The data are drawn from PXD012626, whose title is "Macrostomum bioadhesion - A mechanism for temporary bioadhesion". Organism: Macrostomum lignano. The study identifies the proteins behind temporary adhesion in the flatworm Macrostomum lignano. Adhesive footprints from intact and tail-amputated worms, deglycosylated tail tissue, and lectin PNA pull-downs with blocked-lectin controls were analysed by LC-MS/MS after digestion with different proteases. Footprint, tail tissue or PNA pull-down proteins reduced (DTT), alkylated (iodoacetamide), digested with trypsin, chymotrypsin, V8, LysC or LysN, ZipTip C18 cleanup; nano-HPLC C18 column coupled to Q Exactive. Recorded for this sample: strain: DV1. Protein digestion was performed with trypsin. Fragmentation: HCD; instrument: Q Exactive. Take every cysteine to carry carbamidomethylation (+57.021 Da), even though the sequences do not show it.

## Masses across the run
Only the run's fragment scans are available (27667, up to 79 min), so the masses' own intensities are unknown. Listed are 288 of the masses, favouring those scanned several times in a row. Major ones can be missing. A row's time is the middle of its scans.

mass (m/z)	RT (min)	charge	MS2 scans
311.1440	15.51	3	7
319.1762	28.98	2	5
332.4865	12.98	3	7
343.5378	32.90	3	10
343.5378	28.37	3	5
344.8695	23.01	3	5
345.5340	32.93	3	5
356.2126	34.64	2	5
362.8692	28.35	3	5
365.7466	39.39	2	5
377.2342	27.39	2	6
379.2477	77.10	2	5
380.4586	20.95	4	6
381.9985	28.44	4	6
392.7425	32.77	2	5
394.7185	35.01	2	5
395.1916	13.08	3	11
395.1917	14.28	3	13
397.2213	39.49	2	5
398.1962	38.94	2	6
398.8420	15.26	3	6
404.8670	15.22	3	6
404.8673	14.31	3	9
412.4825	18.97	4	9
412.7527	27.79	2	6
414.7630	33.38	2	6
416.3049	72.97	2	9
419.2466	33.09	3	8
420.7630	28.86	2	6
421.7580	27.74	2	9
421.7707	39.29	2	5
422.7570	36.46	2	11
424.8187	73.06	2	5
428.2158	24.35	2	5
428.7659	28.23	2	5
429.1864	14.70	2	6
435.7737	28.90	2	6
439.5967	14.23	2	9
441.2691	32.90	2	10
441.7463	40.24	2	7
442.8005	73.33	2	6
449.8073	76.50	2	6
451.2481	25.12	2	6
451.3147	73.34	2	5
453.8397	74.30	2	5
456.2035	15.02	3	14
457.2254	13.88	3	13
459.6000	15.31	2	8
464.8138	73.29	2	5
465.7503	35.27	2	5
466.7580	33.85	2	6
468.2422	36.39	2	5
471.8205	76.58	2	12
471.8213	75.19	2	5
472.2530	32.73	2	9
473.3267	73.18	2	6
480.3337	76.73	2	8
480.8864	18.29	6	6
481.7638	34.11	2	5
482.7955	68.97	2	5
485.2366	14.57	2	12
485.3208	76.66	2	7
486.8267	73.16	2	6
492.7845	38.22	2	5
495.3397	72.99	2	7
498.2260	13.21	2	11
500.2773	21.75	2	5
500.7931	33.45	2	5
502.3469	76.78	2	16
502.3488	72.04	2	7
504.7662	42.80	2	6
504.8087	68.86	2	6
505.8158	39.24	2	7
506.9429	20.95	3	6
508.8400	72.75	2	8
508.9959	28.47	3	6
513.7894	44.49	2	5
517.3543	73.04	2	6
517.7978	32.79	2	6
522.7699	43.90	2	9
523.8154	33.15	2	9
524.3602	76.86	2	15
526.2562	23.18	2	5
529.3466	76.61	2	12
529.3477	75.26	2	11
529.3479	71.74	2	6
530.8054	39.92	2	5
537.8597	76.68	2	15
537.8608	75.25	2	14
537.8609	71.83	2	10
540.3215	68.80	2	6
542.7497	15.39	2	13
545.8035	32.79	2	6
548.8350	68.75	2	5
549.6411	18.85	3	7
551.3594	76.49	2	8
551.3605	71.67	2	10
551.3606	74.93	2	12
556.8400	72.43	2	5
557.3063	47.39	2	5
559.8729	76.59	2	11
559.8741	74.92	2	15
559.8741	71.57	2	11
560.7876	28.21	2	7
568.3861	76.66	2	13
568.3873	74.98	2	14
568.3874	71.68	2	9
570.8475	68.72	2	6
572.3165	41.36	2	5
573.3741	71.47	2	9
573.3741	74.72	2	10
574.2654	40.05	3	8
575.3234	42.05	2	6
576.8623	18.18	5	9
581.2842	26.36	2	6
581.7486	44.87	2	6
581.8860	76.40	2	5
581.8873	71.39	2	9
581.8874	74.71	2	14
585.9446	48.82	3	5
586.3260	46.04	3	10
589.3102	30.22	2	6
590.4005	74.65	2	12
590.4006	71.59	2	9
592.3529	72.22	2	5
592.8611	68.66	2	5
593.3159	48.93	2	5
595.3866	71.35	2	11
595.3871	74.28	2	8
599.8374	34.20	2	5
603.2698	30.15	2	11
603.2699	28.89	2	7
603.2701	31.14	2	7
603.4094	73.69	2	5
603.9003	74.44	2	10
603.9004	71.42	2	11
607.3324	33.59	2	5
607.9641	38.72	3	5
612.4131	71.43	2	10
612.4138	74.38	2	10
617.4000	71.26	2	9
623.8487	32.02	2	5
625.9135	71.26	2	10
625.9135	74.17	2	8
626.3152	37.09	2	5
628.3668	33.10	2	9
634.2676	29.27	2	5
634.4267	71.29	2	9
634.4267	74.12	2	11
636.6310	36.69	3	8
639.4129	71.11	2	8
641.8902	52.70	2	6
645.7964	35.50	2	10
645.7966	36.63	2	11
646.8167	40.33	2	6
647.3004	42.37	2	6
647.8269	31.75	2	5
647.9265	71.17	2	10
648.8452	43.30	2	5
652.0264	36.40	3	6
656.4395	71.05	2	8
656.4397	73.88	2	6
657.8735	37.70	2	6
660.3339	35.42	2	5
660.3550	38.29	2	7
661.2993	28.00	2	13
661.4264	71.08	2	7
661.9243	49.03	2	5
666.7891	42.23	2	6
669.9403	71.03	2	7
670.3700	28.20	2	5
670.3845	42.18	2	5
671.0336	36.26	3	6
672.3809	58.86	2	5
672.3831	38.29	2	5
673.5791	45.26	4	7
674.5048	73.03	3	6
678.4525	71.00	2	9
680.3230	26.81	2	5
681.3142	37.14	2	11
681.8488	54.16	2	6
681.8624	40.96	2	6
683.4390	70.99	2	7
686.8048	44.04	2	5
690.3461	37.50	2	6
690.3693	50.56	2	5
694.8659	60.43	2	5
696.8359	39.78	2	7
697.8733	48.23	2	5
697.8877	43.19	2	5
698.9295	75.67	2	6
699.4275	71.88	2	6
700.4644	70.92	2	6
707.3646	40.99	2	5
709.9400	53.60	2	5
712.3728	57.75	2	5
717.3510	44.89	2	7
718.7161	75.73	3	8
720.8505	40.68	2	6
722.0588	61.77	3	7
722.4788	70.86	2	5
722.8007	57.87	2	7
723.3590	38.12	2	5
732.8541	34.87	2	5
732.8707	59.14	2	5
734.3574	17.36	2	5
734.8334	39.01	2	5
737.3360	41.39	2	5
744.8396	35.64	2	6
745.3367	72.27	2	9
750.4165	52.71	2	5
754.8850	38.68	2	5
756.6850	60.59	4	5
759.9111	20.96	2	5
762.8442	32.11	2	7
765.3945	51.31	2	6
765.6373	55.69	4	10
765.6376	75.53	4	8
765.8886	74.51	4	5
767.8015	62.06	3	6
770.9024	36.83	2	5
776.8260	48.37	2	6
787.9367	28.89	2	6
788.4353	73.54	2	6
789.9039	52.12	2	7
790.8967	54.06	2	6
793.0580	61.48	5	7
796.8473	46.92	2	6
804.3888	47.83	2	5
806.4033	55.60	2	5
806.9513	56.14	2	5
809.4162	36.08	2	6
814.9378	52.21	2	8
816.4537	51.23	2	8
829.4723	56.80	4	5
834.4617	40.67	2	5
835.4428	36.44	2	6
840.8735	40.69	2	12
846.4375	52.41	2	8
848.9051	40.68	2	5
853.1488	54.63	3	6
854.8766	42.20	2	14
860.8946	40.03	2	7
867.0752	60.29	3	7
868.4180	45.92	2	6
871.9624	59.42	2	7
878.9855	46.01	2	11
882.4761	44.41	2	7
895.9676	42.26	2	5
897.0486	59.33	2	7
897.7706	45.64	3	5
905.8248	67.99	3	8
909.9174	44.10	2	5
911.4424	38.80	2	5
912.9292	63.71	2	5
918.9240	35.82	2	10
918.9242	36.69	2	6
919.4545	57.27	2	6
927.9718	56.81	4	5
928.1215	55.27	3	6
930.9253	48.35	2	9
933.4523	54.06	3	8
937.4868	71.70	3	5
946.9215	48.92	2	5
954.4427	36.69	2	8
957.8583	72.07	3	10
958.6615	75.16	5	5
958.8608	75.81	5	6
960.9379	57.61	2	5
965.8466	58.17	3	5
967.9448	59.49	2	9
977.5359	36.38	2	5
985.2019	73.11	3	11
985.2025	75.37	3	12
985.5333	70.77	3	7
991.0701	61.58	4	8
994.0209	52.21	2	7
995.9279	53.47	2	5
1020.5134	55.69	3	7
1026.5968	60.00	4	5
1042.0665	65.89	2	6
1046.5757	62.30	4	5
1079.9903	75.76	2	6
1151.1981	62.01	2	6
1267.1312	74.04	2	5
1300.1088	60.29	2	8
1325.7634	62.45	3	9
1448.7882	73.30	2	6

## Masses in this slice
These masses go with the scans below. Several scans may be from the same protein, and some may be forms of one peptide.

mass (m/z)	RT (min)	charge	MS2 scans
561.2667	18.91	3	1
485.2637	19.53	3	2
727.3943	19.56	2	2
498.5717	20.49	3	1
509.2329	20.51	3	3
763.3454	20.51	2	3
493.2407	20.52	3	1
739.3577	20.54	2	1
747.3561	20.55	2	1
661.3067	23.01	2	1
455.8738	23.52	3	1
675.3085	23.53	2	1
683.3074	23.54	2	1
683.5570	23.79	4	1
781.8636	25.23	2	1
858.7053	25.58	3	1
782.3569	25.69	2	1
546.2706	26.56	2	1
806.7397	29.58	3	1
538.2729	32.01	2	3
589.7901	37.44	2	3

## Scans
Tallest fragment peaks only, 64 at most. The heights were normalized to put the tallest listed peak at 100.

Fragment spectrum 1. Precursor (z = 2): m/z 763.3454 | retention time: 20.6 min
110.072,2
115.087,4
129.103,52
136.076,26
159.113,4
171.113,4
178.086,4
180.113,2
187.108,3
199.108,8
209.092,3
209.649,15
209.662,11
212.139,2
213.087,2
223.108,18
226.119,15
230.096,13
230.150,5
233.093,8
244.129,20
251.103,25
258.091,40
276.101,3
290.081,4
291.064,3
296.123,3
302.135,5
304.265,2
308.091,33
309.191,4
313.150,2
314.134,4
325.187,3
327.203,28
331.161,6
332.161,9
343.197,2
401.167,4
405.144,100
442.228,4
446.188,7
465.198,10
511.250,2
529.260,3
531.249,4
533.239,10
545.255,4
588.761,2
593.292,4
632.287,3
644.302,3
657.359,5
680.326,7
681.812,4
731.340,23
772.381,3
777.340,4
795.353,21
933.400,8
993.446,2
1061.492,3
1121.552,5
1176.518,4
Hits: {"YSVDKSDPTKPCE": 0.99}
From: VWFC domain-containing protein (BOX15_Mlig025292g3, A0A267DTH6)
Explained peaks: y2 308.09, y3 405.14, y4 533.24, y6 731.34, y8 933.40, y9 1061.49, y9(2+) 531.25, y10 1176.52, y10(2+) 588.76, y12(2+) 681.81, b2 251.10, b4 465.20, b5 593.29, b6 680.33, b7 795.35, b9 993.45, b10 1121.55, y2-18 290.08, b2-18 233.09, b3-18 332.16, b7-18 777.34, a2 223.11, int(SV-28) 159.11, int(PT-28) 171.11, int(SV) 187.11, int(PT) 199.11, int(TK-18) 212.14, int(DP) 213.09, int(PC-28) 230.10, int(TK) 230.15, int(DK) 244.13, int(PC) 258.09, int(DPT-18) 296.12, int(SVD) 302.14, int(PTK-18) 309.19, int(DKS-18) 313.15, int(DPT) 314.13, int(PTK) 327.20, int(DKS) 331.16, int(VDK) 343.20, int(SDPT) 401.17, int(DPTK) 442.23, int(DKSD) 446.19, Imm-Y 136.08

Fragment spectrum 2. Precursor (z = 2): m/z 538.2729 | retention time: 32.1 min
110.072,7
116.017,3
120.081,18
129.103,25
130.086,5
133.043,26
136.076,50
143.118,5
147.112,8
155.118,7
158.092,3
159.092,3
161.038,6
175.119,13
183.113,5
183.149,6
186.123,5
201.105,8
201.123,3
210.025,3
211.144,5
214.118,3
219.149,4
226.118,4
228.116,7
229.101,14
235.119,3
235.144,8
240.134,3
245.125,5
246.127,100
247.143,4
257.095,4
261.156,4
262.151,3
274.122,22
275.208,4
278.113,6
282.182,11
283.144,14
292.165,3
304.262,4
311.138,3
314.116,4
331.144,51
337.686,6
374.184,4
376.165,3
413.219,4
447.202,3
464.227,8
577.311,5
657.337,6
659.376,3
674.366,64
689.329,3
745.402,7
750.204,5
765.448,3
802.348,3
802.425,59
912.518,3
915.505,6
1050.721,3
Hits: {"CLGAPLAMSR": 0.99}
From: VWFC domain-containing protein (BOX15_Mlig025292g3, A0A267DTH6)
Explained peaks: y1 175.12, y2 262.15, y4 464.23, y5 577.31, y6 674.37, y6(2+) 337.69, y7 745.40, y8 802.43, y9 915.51, b2 274.12, b3 331.14, y1-17 158.09, y2-17 245.13, y3-17 376.17, y4-17 447.20, y6-17 657.34, a1 133.04, a2 246.13, int(PL-28) 183.15, int(PL) 211.14, int(GAP) 226.12, int(APL) 282.18, int(PLAM) 413.22

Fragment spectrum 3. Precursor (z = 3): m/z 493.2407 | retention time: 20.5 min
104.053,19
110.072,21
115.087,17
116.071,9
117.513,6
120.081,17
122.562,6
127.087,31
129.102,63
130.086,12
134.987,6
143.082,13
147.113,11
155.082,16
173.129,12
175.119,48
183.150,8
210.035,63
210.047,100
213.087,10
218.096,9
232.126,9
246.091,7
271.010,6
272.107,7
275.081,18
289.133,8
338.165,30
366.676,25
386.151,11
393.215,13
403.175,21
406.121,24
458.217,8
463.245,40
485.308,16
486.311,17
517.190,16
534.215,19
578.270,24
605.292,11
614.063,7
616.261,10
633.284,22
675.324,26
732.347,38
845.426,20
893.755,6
Hits: {"KCNMVLGPDCKR": 0.99}
From: VWFC domain-containing protein (BOX15_Mlig025292g3, A0A267DTH6)
Explained peaks: y1 175.12, y3 463.25, y3(2+) 232.13, y4 578.27, y5 675.32, y5(2+) 338.17, y6 732.35, y6(2+) 366.68, y7 845.43, b2 289.13, b3 403.18, b4 534.22, b5 633.28, b2-17 272.11, b3-17 386.15, b4-17 517.19, b5-17 616.26, a5 605.29, int(GP-28) 127.09, int(GP) 155.08, int(PD) 213.09, int(NM-28) 218.10, int(NM) 246.09, int(CN) 275.08, int(CNM) 406.12, Imm-M 104.05

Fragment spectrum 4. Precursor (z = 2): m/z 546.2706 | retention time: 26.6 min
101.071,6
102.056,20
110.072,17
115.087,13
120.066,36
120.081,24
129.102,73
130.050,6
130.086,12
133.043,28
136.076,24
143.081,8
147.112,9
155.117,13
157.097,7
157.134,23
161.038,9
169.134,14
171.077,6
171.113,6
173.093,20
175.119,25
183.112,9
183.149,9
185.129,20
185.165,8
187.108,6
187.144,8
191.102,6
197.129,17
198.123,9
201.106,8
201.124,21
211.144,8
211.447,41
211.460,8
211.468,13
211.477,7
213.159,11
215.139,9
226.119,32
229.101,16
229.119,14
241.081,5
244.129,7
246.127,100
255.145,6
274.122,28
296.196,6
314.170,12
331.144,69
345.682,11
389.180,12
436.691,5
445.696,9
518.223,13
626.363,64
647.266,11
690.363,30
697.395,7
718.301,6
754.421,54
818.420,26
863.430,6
Against scan 2, this peptide measures about 16.00 Da heavier. Recurring here: that scan's b2, b3 and y1. Moved by the same mass, divided by the ion's charge: scan 2's y6 to 690.36, y6(2+) to 345.68, y8 to 818.42.
Hits: {"CLGAPLAM[Oxidation]SR": 0.90}
From: VWFC domain-containing protein (BOX15_Mlig025292g3, A0A267DTH6)
Explained peaks: y1 175.12, y6 690.36, y6(2+) 345.68, y8 818.42, b2 274.12, b3 331.14, y6-64 626.36, y7-64 697.40, y8-64 754.42, a1 133.04, a2 246.13, int(GAP) 226.12

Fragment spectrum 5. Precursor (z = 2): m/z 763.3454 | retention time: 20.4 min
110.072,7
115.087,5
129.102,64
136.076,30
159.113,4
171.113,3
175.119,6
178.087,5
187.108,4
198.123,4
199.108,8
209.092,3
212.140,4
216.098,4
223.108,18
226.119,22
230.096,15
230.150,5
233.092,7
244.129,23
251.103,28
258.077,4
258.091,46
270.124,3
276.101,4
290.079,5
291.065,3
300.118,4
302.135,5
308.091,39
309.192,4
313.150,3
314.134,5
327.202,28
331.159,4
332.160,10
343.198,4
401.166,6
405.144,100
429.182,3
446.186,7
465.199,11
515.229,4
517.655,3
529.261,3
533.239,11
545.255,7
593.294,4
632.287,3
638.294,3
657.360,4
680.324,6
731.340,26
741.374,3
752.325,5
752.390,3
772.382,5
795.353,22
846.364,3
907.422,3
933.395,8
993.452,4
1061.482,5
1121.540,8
Same precursor as scan 1 and at about the same time. Recurring here: scan 1's b9, b10, y2, y3, y4, y6, y8 and y9.
Hits: {"YSVDKSDPTKPCE": 0.99}
From: VWFC domain-containing protein (BOX15_Mlig025292g3, A0A267DTH6)
Explained peaks: y2 308.09, y3 405.14, y4 533.24, y6 731.34, y7 846.36, y8 933.40, y9 1061.48, y11(2+) 638.29, b2 251.10, b4 465.20, b5 593.29, b6 680.32, b7 795.35, b9 993.45, b10 1121.54, y2-18 290.08, y4-18 515.23, b2-18 233.09, b3-18 332.16, a2 223.11, int(SV-28) 159.11, int(PT-28) 171.11, int(SV) 187.11, int(PT) 199.11, int(TK-18) 212.14, int(PC-28) 230.10, int(TK) 230.15, int(DK) 244.13, int(PC) 258.09, int(SDP) 300.12, int(SVD) 302.14, int(PTK-18) 309.19, int(DKS-18) 313.15, int(DPT) 314.13, int(PTK) 327.20, int(DKS) 331.16, int(VDK) 343.20, int(SDPT) 401.17, int(DKSD) 446.19, Imm-Y 136.08

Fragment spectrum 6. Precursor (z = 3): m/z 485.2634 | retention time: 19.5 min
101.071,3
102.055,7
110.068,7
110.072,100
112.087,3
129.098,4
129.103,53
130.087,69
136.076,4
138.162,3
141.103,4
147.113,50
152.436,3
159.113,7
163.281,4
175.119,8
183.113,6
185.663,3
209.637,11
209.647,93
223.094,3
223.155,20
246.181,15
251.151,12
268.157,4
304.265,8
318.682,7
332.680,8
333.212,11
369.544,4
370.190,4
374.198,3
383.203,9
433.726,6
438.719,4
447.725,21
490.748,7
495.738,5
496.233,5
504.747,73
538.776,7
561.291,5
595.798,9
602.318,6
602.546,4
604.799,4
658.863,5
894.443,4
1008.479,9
Hits: {"HIRQETENISVK": 0.99}
From: a variant or close relative of VWFC domain-containing protein (BOX15_Mlig025292g3, A0A267DTH6)
Explained peaks: y1 147.11, y2 246.18, y3 333.21, y10(2+) 602.32, y11(2+) 658.86, b2 251.15, b4(2+) 268.16, b5(2+) 332.68, b6(2+) 383.20, b7 894.44, b7(2+) 447.73, b8 1008.48, b8(2+) 504.75, b9(2+) 561.29, b10(2+) 604.80, y1-18 129.10, y1-17 130.09, b6-18(2+) 374.20, b7-18(2+) 438.72, b8-18(2+) 495.74, b8-17(2+) 496.23, b10-18(2+) 595.80, a2 223.16, Imm-Q 101.07, Imm-E 102.06, Imm-H 110.07, Imm-R-17 112.09

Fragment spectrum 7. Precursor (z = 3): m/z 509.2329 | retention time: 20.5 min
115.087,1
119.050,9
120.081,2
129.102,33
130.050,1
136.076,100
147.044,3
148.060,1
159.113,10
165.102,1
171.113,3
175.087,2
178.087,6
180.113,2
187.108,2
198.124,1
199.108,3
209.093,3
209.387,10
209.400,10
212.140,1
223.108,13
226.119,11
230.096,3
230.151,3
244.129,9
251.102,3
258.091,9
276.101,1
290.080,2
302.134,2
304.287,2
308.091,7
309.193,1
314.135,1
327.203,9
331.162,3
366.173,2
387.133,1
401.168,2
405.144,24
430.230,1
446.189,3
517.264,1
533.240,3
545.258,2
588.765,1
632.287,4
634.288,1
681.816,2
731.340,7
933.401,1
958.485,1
The same neutral mass as scan 1, in a different charge state and at about the same time. The peaks in common include that scan's b2, y2, y3, y4, y6, y8, y10(2+) and y12(2+).
Hits: {"YSVDKSDPTKPCE": 0.99}
From: VWFC domain-containing protein (BOX15_Mlig025292g3, A0A267DTH6)
Explained peaks: y1 148.06, y2 308.09, y3 405.14, y4 533.24, y5 634.29, y6 731.34, y6(2+) 366.17, y8 933.40, y10(2+) 588.77, y12(2+) 681.82, b2 251.10, y1-18 130.05, y2-18 290.08, y3-18 387.13, a2 223.11, int(SV-28) 159.11, int(PT-28) 171.11, int(SV) 187.11, int(PT) 199.11, int(TK-18) 212.14, int(PC-28) 230.10, int(TK) 230.15, int(DK) 244.13, int(PC) 258.09, int(SVD) 302.13, int(PTK-18) 309.19, int(DPT) 314.14, int(PTK) 327.20, int(DKS) 331.16, int(SDPT) 401.17, int(SVDK) 430.23, int(DKSD) 446.19, Imm-Y 136.08

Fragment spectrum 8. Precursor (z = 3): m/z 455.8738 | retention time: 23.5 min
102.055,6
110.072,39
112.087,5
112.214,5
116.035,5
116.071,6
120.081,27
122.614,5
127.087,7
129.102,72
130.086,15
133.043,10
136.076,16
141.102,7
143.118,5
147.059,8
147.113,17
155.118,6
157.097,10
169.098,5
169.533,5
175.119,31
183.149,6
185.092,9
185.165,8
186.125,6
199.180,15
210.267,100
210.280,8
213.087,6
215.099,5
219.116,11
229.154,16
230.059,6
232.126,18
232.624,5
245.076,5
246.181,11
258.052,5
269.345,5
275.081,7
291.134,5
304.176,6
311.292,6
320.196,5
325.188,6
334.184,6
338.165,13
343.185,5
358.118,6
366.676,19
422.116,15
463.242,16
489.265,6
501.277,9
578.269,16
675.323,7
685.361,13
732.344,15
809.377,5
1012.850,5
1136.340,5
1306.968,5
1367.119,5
Against scan 3, this peptide measures about 112.10 Da lighter. Recurring here: scan 3's y1, y3, y3(2+), y4, y5, y5(2+), y6 and y6(2+). Shifted by that mass: scan 3's b4 to 422.12 (b3 here).
Hits: {"CNM[Oxidation]VLGPDCKR": 0.99}
From: VWFC domain-containing protein (BOX15_Mlig025292g3, A0A267DTH6)
Explained peaks: y1 175.12, y3 463.24, y3(2+) 232.13, y4 578.27, y5 675.32, y5(2+) 338.17, y6 732.34, y6(2+) 366.68, b2 275.08, b3 422.12, b2-17 258.05, b3-64 358.12, a1 133.04, Imm-R-17 112.09

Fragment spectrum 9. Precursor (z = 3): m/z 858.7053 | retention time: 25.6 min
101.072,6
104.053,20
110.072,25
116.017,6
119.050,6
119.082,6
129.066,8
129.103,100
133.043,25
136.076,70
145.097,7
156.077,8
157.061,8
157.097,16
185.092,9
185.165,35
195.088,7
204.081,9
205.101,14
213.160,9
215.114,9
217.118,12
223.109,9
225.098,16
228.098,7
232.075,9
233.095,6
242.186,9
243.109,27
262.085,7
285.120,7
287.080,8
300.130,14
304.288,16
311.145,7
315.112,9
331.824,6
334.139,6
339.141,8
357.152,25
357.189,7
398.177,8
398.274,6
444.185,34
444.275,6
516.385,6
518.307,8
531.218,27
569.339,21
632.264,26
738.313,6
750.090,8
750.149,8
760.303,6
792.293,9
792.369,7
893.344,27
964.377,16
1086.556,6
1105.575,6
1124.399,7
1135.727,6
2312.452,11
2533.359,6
Hits: {"VLKGGNPSSYTMAGSCATCTSSGGHS": 0.99}
From: VWFC domain-containing protein (BOX15_Mlig025292g3, A0A267DTH6)
Explained peaks: y2 243.11, y3 300.13, y4 357.15, y5 444.19, y6 531.22, y7 632.26, y8 792.29, y9 893.34, y10 964.38, y11 1124.40, b2 213.16, b4 398.27, b6 569.34, y2-18 225.10, y4-18 339.14, b11-18 1086.56, a2 185.17, int(AG-28) 101.07, int(AG) 129.07, int(PS-28) 157.10, int(PS) 185.09, int(GH) 195.09, int(CA-28) 204.08, int(TM-28) 205.10, int(CA) 232.08, int(TM) 233.10, int(LK) 242.19, int(TC) 262.09, int(KGGN) 357.19, Imm-M 104.05, Imm-H 110.07, Imm-C(cam) 133.04, Imm-Y 136.08

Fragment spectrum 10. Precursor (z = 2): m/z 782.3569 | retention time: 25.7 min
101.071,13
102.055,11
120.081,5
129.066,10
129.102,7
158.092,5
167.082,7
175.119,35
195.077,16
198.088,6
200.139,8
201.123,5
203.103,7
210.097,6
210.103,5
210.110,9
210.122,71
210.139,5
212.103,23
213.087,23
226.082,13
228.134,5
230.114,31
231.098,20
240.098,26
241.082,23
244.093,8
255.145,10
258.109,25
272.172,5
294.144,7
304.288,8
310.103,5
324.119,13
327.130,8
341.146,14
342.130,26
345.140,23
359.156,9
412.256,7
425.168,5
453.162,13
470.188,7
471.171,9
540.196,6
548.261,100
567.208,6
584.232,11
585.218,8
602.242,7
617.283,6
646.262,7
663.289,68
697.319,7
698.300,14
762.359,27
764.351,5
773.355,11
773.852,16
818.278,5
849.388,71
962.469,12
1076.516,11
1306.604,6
Hits: {"QETENISVN[Deamidated]GGCVR": 0.99}
From: VWFC domain-containing protein (BOX15_Mlig025292g3, A0A267DTH6)
Explained peaks: y1 175.12, y5 548.26, y6 663.29, y7 762.36, y8 849.39, y9 962.47, y10 1076.52, y12 1306.60, b2 258.11, b3 359.16, b5 602.24, y1-17 158.09, y6-17 646.26, b2-18 240.10, b2-17 241.08, b3-18 341.15, b3-17 342.13, b4-18 470.19, b4-17 471.17, b5-18 584.23, b5-17 585.22, b6-18 697.32, b6-17 698.30, a1 101.07, a2 230.11, precursor-18(2+) 773.36, int(NI-28) 200.14, int(IS) 201.12, int(ET-28) 203.10, int(ET-18) 213.09, int(EN-18) 226.08, int(NI) 228.13, int(ET) 231.10, int(EN) 244.09, int(TEN-18) 327.13, int(TEN) 345.14, Imm-E 102.06, precursor-18(2+) 13C 773.85

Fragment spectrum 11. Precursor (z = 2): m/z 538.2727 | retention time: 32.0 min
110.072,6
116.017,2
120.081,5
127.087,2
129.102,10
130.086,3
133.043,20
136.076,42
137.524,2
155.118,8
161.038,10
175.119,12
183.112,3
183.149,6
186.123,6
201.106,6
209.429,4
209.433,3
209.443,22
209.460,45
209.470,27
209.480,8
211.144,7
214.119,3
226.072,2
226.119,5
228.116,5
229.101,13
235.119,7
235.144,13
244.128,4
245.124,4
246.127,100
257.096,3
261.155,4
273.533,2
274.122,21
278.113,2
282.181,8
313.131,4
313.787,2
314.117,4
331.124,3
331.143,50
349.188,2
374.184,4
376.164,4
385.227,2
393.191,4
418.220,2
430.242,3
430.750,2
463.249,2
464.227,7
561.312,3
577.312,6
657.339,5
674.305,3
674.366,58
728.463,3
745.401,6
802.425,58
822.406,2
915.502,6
Same precursor as scan 2 and at about the same time. Recurring here: scan 2's b3, y1, y4, y5, y6, y7, y8 and y9.
Hits: {"CLGAPLAMSR": 0.99}
From: VWFC domain-containing protein (BOX15_Mlig025292g3, A0A267DTH6)
Explained peaks: y1 175.12, y3 393.19, y4 464.23, y5 577.31, y6 674.37, y7 745.40, y8 802.43, y9 915.50, b2 274.12, b3 331.14, y2-17 245.12, y3-17 376.16, y6-17 657.34, b3-18 313.13, a1 133.04, a2 246.13, int(PL-28) 183.15, int(PL) 211.14, int(GAP) 226.12, int(APL) 282.18

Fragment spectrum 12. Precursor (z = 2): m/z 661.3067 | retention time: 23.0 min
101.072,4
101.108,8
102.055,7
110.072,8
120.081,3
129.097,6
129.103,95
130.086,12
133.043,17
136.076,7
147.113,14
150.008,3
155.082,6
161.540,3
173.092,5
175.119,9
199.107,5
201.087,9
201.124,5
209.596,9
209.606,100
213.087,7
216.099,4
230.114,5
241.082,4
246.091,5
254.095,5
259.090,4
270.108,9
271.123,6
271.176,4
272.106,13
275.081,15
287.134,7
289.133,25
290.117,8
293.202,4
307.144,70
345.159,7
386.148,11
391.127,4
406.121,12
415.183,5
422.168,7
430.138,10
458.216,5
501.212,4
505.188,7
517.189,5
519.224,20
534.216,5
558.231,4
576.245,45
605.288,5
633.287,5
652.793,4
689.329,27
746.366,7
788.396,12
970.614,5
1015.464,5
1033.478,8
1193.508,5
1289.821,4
Compared with scan 3, this peptide measures about 156.10 Da lighter. Recurring here: scan 3's b2, b4 and b5. Moved by the same mass: scan 3's y3 to 307.14 (y2 here), y4 to 422.17 (y3 here), y5 to 519.22 (y4 here), y6 to 576.25 (y5 here), y7 to 689.33 (y6 here).
Hits: {"KCNMVLGPDCK": 0.99}
From: VWFC domain-containing protein (BOX15_Mlig025292g3, A0A267DTH6)
Explained peaks: y1 147.11, y2 307.14, y3 422.17, y4 519.22, y5 576.25, y6 689.33, y7 788.40, y9 1033.48, y10 1193.51, b2 289.13, b4 534.22, b5 633.29, b6 746.37, b9 1015.46, y1-18 129.10, y1-17 130.09, y2-17 290.12, y4-18 501.21, y5-18 558.23, b2-18 271.12, b2-17 272.11, b3-17 386.15, b4-17 517.19, a1 101.11, a5 605.29, precursor-17(2+) 652.79, int(GP) 155.08, int(PD) 213.09, int(NM) 246.09, int(GPD) 270.11, int(CN) 275.08, int(NMV) 345.16, int(CNM) 406.12, int(GPDC) 430.14, int(CNMV) 505.19, Imm-C(cam) 133.04

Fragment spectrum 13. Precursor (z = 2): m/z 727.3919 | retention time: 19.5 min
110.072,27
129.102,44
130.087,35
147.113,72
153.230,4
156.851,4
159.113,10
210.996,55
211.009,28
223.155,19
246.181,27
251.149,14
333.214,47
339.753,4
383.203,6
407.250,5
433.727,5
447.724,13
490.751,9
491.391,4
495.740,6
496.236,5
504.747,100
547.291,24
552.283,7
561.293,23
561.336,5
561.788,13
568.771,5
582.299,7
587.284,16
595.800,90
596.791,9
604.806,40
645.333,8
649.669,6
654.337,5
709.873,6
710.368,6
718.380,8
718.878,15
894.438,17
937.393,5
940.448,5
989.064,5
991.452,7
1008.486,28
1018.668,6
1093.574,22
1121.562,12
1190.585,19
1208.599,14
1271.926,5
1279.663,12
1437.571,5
The same neutral mass as scan 6, in a different charge state and at about the same time. Shared peaks include that scan's b7(2+), b8, b8(2+), b9(2+), b10(2+), y1, y2 and y3.
Hits: {"HIRQETENISVK": 0.99}
From: a variant or close relative of VWFC domain-containing protein (BOX15_Mlig025292g3, A0A267DTH6)
Explained peaks: y1 147.11, y2 246.18, y3 333.21, b2 251.15, b3 407.25, b6(2+) 383.20, b7 894.44, b7(2+) 447.72, b8 1008.49, b8(2+) 504.75, b9 1121.56, b9(2+) 561.29, b10 1208.60, b10(2+) 604.81, b11(2+) 654.34, y1-18 129.10, y1-17 130.09, b8-17 991.45, b8-18(2+) 495.74, b8-17(2+) 496.24, b9-18(2+) 552.28, b10-18 1190.59, b10-18(2+) 595.80, b11-18(2+) 645.33, a2 223.16, a9 1093.57, precursor-18(2+) 718.38, precursor-17(2+) 718.88, Imm-H 110.07

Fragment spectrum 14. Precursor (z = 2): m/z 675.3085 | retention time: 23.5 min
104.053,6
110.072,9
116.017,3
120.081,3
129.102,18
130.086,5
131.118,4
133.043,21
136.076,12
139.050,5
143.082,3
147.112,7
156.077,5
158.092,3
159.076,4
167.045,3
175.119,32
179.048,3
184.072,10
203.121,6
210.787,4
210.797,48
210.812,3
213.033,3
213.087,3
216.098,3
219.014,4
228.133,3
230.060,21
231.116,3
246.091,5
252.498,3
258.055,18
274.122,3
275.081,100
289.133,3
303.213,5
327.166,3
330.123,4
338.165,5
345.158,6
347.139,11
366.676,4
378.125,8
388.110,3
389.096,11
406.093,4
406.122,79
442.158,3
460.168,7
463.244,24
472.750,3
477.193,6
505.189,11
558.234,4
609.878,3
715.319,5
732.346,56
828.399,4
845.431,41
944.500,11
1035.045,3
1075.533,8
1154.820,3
Relative to scan 8, this peptide measures about 16.00 Da lighter. Recurring here: scan 8's b2, y1, y3, y5(2+), y6 and y6(2+). Shifted by that mass: that scan's b3 to 406.12.
Hits: {"CNMVLGPDCKR": 0.99}
From: VWFC domain-containing protein (BOX15_Mlig025292g3, A0A267DTH6)
Explained peaks: y1 175.12, y2 303.21, y3 463.24, y5(2+) 338.17, y6 732.35, y6(2+) 366.68, y7 845.43, y8 944.50, y8(2+) 472.75, y9 1075.53, b2 275.08, b3 406.12, b4 505.19, y1-17 158.09, y6-17 715.32, y7-17 828.40, b2-17 258.06, b3-18 388.11, b3-17 389.10, a1 133.04, a3 378.13, a4 477.19, int(MV-28) 203.12, int(PD) 213.09, int(MV) 231.12, int(NM) 246.09, int(CK) 289.13, int(NMV) 345.16, Imm-M 104.05

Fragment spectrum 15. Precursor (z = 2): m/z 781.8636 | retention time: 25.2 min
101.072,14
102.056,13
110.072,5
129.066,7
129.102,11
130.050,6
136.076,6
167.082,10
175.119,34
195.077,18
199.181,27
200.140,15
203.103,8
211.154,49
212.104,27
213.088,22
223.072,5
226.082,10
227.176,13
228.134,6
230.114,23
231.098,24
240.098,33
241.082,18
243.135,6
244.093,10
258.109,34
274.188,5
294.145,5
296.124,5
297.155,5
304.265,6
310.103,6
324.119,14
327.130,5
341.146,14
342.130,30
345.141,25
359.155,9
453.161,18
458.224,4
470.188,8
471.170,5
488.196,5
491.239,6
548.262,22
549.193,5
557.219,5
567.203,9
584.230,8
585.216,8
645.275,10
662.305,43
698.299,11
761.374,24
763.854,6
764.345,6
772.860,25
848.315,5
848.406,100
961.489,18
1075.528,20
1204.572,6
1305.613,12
Compared with scan 10, the neutral mass is about 0.99 Da lighter. Shared peaks include that scan's b2, b3, y1 and y5. Moved by the same mass: scan 10's y6 to 662.31, y7 to 761.37, y8 to 848.41, y9 to 961.49, y10 to 1075.53.
Hits: {"QETENISVNGGCVR": 0.99}
From: VWFC domain-containing protein (BOX15_Mlig025292g3, A0A267DTH6)
Explained peaks: y1 175.12, y2 274.19, y4 491.24, y5 548.26, y6 662.31, y7 761.37, y8 848.41, y9 961.49, y10 1075.53, y11 1204.57, y12 1305.61, b2 258.11, b3 359.16, b4 488.20, y6-17 645.28, b2-18 240.10, b2-17 241.08, b3-18 341.15, b3-17 342.13, b4-18 470.19, b4-17 471.17, b5-18 584.23, b5-17 585.22, b6-17 698.30, a1 101.07, a2 230.11, precursor-18(2+) 772.86, int(NI-28) 200.14, int(ET-28) 203.10, int(ET-18) 213.09, int(EN-18) 226.08, int(NI) 228.13, int(ET) 231.10, int(EN) 244.09, int(TEN-18) 327.13, int(TEN) 345.14, int(TENI) 458.22, Imm-E 102.06

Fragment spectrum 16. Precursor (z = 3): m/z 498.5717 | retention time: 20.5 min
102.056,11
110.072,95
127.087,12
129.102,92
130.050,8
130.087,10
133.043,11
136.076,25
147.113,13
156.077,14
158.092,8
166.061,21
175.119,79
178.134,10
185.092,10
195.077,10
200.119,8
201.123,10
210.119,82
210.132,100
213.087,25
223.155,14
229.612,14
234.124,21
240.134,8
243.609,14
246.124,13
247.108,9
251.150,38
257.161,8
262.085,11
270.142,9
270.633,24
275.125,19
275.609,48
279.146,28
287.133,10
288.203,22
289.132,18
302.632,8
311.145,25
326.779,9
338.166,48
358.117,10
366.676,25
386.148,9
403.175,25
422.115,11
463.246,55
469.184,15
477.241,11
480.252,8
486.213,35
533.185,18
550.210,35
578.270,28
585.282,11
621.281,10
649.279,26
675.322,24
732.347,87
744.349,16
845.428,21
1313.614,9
Against scan 3, the neutral mass is about 15.99 Da heavier. Recurring here: that scan's y1, y3, y4, y5, y5(2+), y6, y6(2+) and y7. Moved by the same mass: scan 3's b4 to 550.21, b5 to 649.28.
Hits: {"KCNM[Oxidation]VLGPDCKR": 0.99}
From: VWFC domain-containing protein (BOX15_Mlig025292g3, A0A267DTH6)
Explained peaks: y1 175.12, y3 463.25, y4 578.27, y5 675.32, y5(2+) 338.17, y6 732.35, y6(2+) 366.68, y7 845.43, b2 289.13, b3 403.18, b4 550.21, b4(2+) 275.61, b5 649.28, y1-17 158.09, b3-17 386.15, b4-64 486.21, b4-17 533.19, b5-64 585.28, b6-18 744.35, a5 621.28, precursor-64(3+) 477.24, int(CNM[Oxidation]) 422.12, Imm-C(cam) 133.04

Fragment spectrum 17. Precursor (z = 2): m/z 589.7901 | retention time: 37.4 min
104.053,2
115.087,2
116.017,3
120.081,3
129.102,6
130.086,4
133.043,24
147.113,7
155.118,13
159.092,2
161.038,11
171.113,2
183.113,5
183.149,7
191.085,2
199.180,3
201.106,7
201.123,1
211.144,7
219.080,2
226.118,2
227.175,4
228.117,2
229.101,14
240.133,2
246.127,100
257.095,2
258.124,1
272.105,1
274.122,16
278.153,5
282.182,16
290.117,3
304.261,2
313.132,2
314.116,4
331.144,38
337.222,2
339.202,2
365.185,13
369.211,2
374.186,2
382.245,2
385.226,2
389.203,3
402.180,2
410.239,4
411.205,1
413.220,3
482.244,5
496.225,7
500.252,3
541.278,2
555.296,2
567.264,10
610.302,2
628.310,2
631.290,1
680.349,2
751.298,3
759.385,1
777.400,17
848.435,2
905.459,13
Hits: {"CLGAPLAMSMK": 0.99}
From: a variant or close relative of VWFC domain-containing protein (BOX15_Mlig025292g3, A0A267DTH6)
Explained peaks: y1 147.11, y2 278.15, y3 365.19, y4 496.23, y5 567.26, y6 680.35, y7 777.40, y7(2+) 389.20, y8 848.44, y9 905.46, b2 274.12, b3 331.14, b4 402.18, y1-18 129.10, y1-17 130.09, y7-18 759.39, b3-18 313.13, a1 133.04, a2 246.13, a4 374.19, int(LG) 171.11, int(PL-28) 183.15, int(MS-28) 191.09, int(PL) 211.14, int(MS) 219.08, int(GAP) 226.12, int(AMS-18) 272.11, int(APL) 282.18, int(AMS) 290.12, int(LGAP) 339.20, int(PLAM) 413.22, int(PLAMS) 500.25, int(PLAMSM) 631.29, Imm-M 104.05

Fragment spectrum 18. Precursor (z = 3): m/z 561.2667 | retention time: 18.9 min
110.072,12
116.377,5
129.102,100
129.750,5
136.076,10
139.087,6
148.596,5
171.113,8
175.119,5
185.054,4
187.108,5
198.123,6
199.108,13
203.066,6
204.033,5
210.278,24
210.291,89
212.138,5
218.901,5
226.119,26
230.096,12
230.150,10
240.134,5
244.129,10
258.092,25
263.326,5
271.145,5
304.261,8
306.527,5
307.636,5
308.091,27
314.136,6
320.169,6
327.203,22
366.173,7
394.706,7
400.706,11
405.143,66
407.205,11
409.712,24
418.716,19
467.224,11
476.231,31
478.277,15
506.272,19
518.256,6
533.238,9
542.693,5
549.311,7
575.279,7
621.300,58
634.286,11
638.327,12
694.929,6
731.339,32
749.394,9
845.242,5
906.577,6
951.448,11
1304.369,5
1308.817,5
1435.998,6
Compared with scan 7, this peptide measures about 156.10 Da heavier. Shared peaks include scan 7's y2, y3, y4, y5, y6 and y6(2+). Moved by the same mass: that scan's b2 to 407.21 (b3 here).
Hits: {"RYSVDKSDPTKPCE": 0.99}
From: VWFC domain-containing protein (BOX15_Mlig025292g3, A0A267DTH6)
Explained peaks: y2 308.09, y3 405.14, y4 533.24, y5 634.29, y6 731.34, y6(2+) 366.17, b2 320.17, b3 407.21, b4 506.27, b5 621.30, b6 749.39, b7(2+) 418.72, b8 951.45, b8(2+) 476.23, b10(2+) 575.28, b7-18(2+) 409.71, b8-18(2+) 467.22, a4 478.28, int(PT-28) 171.11, int(SD-18) 185.05, int(SV) 187.11, int(PT) 199.11, int(SD) 203.07, int(TK-18) 212.14, int(PC-28) 230.10, int(TK) 230.15, int(DK) 244.13, int(PC) 258.09, int(DPT) 314.14, int(PTK) 327.20, Imm-Y 136.08

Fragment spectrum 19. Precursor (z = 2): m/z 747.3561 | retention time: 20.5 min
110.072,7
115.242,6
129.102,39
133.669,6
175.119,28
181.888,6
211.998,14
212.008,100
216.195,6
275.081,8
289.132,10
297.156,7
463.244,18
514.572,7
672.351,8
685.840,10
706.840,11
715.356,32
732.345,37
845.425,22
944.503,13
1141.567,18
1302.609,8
The same neutral mass as scan 16, in a different charge state and at about the same time. Recurring here: that scan's b2, y1, y3, y6 and y7.
Hits: {"KCNM[Oxidation]VLGPDCKR": 0.99}
From: VWFC domain-containing protein (BOX15_Mlig025292g3, A0A267DTH6)
Explained peaks: y1 175.12, y3 463.24, y6 732.35, y7 845.43, y8 944.50, b2 289.13, precursor-64(2+) 715.36

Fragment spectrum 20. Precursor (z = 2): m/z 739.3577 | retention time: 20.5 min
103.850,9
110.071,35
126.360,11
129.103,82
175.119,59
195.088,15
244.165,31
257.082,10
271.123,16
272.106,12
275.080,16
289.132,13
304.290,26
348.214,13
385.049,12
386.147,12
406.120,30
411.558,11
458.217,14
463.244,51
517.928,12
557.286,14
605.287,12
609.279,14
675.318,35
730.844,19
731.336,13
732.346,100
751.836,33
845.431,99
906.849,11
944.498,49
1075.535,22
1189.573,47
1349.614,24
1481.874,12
Same neutral mass as scan 3, in a different charge state and at about the same time. Recurring here: scan 3's b2, y1, y3, y5, y6 and y7.
Hits: {"KCNMVLGPDCKR": 0.99}
From: VWFC domain-containing protein (BOX15_Mlig025292g3, A0A267DTH6)
Explained peaks: y1 175.12, y3 463.24, y5 675.32, y6 732.35, y7 845.43, y8 944.50, y9 1075.54, y10 1189.57, y11 1349.61, b2 289.13, b2-18 271.12, b2-17 272.11, b3-17 386.15, precursor-17(2+) 730.84, int(CN) 275.08, int(CNM) 406.12

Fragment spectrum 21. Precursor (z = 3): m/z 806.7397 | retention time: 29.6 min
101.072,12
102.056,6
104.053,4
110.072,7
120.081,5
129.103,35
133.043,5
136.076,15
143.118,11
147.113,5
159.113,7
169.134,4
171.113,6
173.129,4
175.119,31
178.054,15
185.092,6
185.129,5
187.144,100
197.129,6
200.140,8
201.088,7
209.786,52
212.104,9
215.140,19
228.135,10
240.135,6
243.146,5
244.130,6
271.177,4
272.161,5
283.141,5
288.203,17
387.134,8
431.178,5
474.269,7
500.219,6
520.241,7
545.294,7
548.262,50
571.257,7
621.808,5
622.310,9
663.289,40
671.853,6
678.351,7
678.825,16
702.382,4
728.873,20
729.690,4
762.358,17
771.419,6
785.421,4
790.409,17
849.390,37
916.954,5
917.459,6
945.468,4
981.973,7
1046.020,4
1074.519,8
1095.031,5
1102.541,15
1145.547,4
Compared with scan 10, the neutral mass is about 854.50 Da heavier. Shared peaks include scan 10's y1, y5, y6, y7 and y8.
Hits: {"TLGGKEIRQETENISVN[Deamidated]GGCVR": 0.90}
From: VWFC domain-containing protein (BOX15_Mlig025292g3, A0A267DTH6)
Explained peaks: y1 175.12, y5 548.26, y6 663.29, y7 762.36, y8 849.39, y16(2+) 916.95, y20(2+) 1102.54, b2 215.14, b3 272.16, b12(2+) 671.85, b13(2+) 728.87, b14(2+) 785.42, b2-18 197.13, a2 187.14, int(LG-28) 143.12, int(LG) 171.11, int(NI-28) 200.14, int(NI) 228.14, int(GGK) 243.15, Imm-Q 101.07, Imm-E 102.06, Imm-C(cam) 133.04, y16(2+) 13C 917.46

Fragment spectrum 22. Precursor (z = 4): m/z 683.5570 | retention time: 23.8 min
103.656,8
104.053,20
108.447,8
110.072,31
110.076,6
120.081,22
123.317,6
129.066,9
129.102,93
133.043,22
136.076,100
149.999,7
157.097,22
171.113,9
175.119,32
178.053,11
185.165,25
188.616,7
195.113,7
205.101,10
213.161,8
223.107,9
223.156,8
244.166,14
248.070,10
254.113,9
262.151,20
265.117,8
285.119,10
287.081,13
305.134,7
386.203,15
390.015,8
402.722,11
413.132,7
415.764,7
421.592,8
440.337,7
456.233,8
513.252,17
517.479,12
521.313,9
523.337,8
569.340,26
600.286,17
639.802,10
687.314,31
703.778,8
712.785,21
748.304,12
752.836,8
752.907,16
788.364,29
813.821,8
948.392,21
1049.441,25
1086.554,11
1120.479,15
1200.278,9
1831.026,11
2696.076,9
Hits: {"VLKGGNPSSYTMAGSCATCTSSGGHSR picked at isotope +1": 0.99}
From: VWFC domain-containing protein (BOX15_Mlig025292g3, A0A267DTH6)
Explained peaks: y1 175.12, y2 262.15, y4 456.23, y5 513.25, y6 600.29, y7 687.31, y8 788.36, y9 948.39, y10 1049.44, y11 1120.48, y14(2+) 712.79, y15(2+) 748.30, y16(2+) 813.82, b2 213.16, b6 569.34, y14-18(2+) 703.78, b11-18 1086.55, a2 185.17, int(AG) 129.07, int(SC) 248.07, int(YT) 265.12, Imm-M 104.05, Imm-H 110.07, Imm-C(cam) 133.04, Imm-Y 136.08

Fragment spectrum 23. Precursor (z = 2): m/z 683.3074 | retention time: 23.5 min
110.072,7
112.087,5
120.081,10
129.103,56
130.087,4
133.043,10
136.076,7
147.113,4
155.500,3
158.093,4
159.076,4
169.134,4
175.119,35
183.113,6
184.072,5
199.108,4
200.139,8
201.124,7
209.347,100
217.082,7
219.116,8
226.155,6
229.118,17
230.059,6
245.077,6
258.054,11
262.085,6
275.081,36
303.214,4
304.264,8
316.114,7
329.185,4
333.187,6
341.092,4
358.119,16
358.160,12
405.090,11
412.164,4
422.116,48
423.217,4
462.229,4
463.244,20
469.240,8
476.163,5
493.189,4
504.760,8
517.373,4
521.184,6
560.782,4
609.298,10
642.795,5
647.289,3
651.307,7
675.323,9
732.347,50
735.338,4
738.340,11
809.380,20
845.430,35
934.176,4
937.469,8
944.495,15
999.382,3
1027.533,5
The same neutral mass as scan 8, at another charge and at about the same time. The peaks in common include scan 8's b2, b3, y1, y3, y5 and y6.
Hits: {"CNM[Oxidation]VLGPDCKR": 0.99}
From: VWFC domain-containing protein (BOX15_Mlig025292g3, A0A267DTH6)
Explained peaks: y1 175.12, y2 303.21, y3 463.24, y5 675.32, y6 732.35, y7 845.43, y7(2+) 423.22, y8 944.50, b2 275.08, b3 422.12, b4 521.18, y1-17 158.09, y6-17(2+) 358.16, y9-64 1027.53, b2-17 258.05, b3-64 358.12, b3-17 405.09, a1 133.04, a4 493.19, precursor-64(2+) 651.31, int(NM[Oxidation]) 262.09, Imm-R-17 112.09

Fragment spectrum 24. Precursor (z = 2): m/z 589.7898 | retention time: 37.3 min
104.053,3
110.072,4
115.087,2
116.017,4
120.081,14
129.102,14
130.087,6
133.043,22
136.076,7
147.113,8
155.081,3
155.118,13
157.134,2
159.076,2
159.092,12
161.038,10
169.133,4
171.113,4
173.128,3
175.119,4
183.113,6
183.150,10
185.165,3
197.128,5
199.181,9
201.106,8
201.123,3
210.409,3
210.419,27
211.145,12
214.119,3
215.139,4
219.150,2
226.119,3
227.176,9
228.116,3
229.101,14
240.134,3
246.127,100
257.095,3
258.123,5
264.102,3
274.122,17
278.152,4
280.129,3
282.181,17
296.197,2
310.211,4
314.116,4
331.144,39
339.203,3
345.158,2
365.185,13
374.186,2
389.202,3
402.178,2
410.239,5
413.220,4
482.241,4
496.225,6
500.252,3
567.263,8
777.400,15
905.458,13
The same precursor as scan 17 and at about the same time. The peaks in common include that scan's y1, y2, y3, y4, y5, y7, y7(2+) and y9.
Hits: {"CLGAPLAMSMK": 0.99}
From: a variant or close relative of VWFC domain-containing protein (BOX15_Mlig025292g3, A0A267DTH6)
Explained peaks: y1 147.11, y2 278.15, y3 365.19, y4 496.23, y5 567.26, y7 777.40, y7(2+) 389.20, y9 905.46, b2 274.12, b3 331.14, b4 402.18, y1-18 129.10, y1-17 130.09, a1 133.04, a2 246.13, a4 374.19, int(LG) 171.11, int(PL-28) 183.15, int(PL) 211.15, int(GAP) 226.12, int(APL) 282.18, int(LGAP) 339.20, int(PLAM) 413.22, int(PLAMS) 500.25, Imm-M 104.05

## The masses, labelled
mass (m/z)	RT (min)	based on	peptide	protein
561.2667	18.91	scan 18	RYSVDKSDPTKPCE	VWFC domain-containing protein (A0A267DTH6)
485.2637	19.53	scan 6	HIRQETENISVK	a variant or close relative of VWFC domain-containing protein (A0A267DTH6)
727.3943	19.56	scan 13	HIRQETENISVK	a variant or close relative of VWFC domain-containing protein (A0A267DTH6)
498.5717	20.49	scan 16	KCNM[Oxidation]VLGPDCKR	VWFC domain-containing protein (A0A267DTH6)
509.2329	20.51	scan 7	YSVDKSDPTKPCE	VWFC domain-containing protein (A0A267DTH6)
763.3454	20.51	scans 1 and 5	YSVDKSDPTKPCE	VWFC domain-containing protein (A0A267DTH6)
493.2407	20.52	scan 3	KCNMVLGPDCKR	VWFC domain-containing protein (A0A267DTH6)
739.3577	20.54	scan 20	KCNMVLGPDCKR	VWFC domain-containing protein (A0A267DTH6)
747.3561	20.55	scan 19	KCNM[Oxidation]VLGPDCKR	VWFC domain-containing protein (A0A267DTH6)
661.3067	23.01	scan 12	KCNMVLGPDCK	VWFC domain-containing protein (A0A267DTH6)
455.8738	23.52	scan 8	CNM[Oxidation]VLGPDCKR	VWFC domain-containing protein (A0A267DTH6)
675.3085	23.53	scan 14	CNMVLGPDCKR	VWFC domain-containing protein (A0A267DTH6)
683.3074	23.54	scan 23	CNM[Oxidation]VLGPDCKR	VWFC domain-containing protein (A0A267DTH6)
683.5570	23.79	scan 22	VLKGGNPSSYTMAGSCATCTSSGGHSR picked at isotope +1	VWFC domain-containing protein (A0A267DTH6)
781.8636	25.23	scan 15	QETENISVNGGCVR	VWFC domain-containing protein (A0A267DTH6)
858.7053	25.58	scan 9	VLKGGNPSSYTMAGSCATCTSSGGHS	VWFC domain-containing protein (A0A267DTH6)
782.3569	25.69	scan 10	QETENISVN[Deamidated]GGCVR	VWFC domain-containing protein (A0A267DTH6)
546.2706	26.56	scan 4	CLGAPLAM[Oxidation]SR	VWFC domain-containing protein (A0A267DTH6)
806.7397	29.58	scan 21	TLGGKEIRQETENISVN[Deamidated]GGCVR	VWFC domain-containing protein (A0A267DTH6)
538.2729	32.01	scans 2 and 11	CLGAPLAMSR	VWFC domain-containing protein (A0A267DTH6)
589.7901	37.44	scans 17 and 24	CLGAPLAMSMK	a variant or close relative of VWFC domain-containing protein (A0A267DTH6)

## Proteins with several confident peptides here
- Scans 1, 2, 3, 4, 5, 6, 7, 8, 9, 10, 11, 12, 13, 14, 15, 16, 17, 18, 19, 20, 21, 22, 23 and 24: 12 peptides of VWFC domain-containing protein (BOX15_Mlig025292g3, A0A267DTH6) or of its close relatives.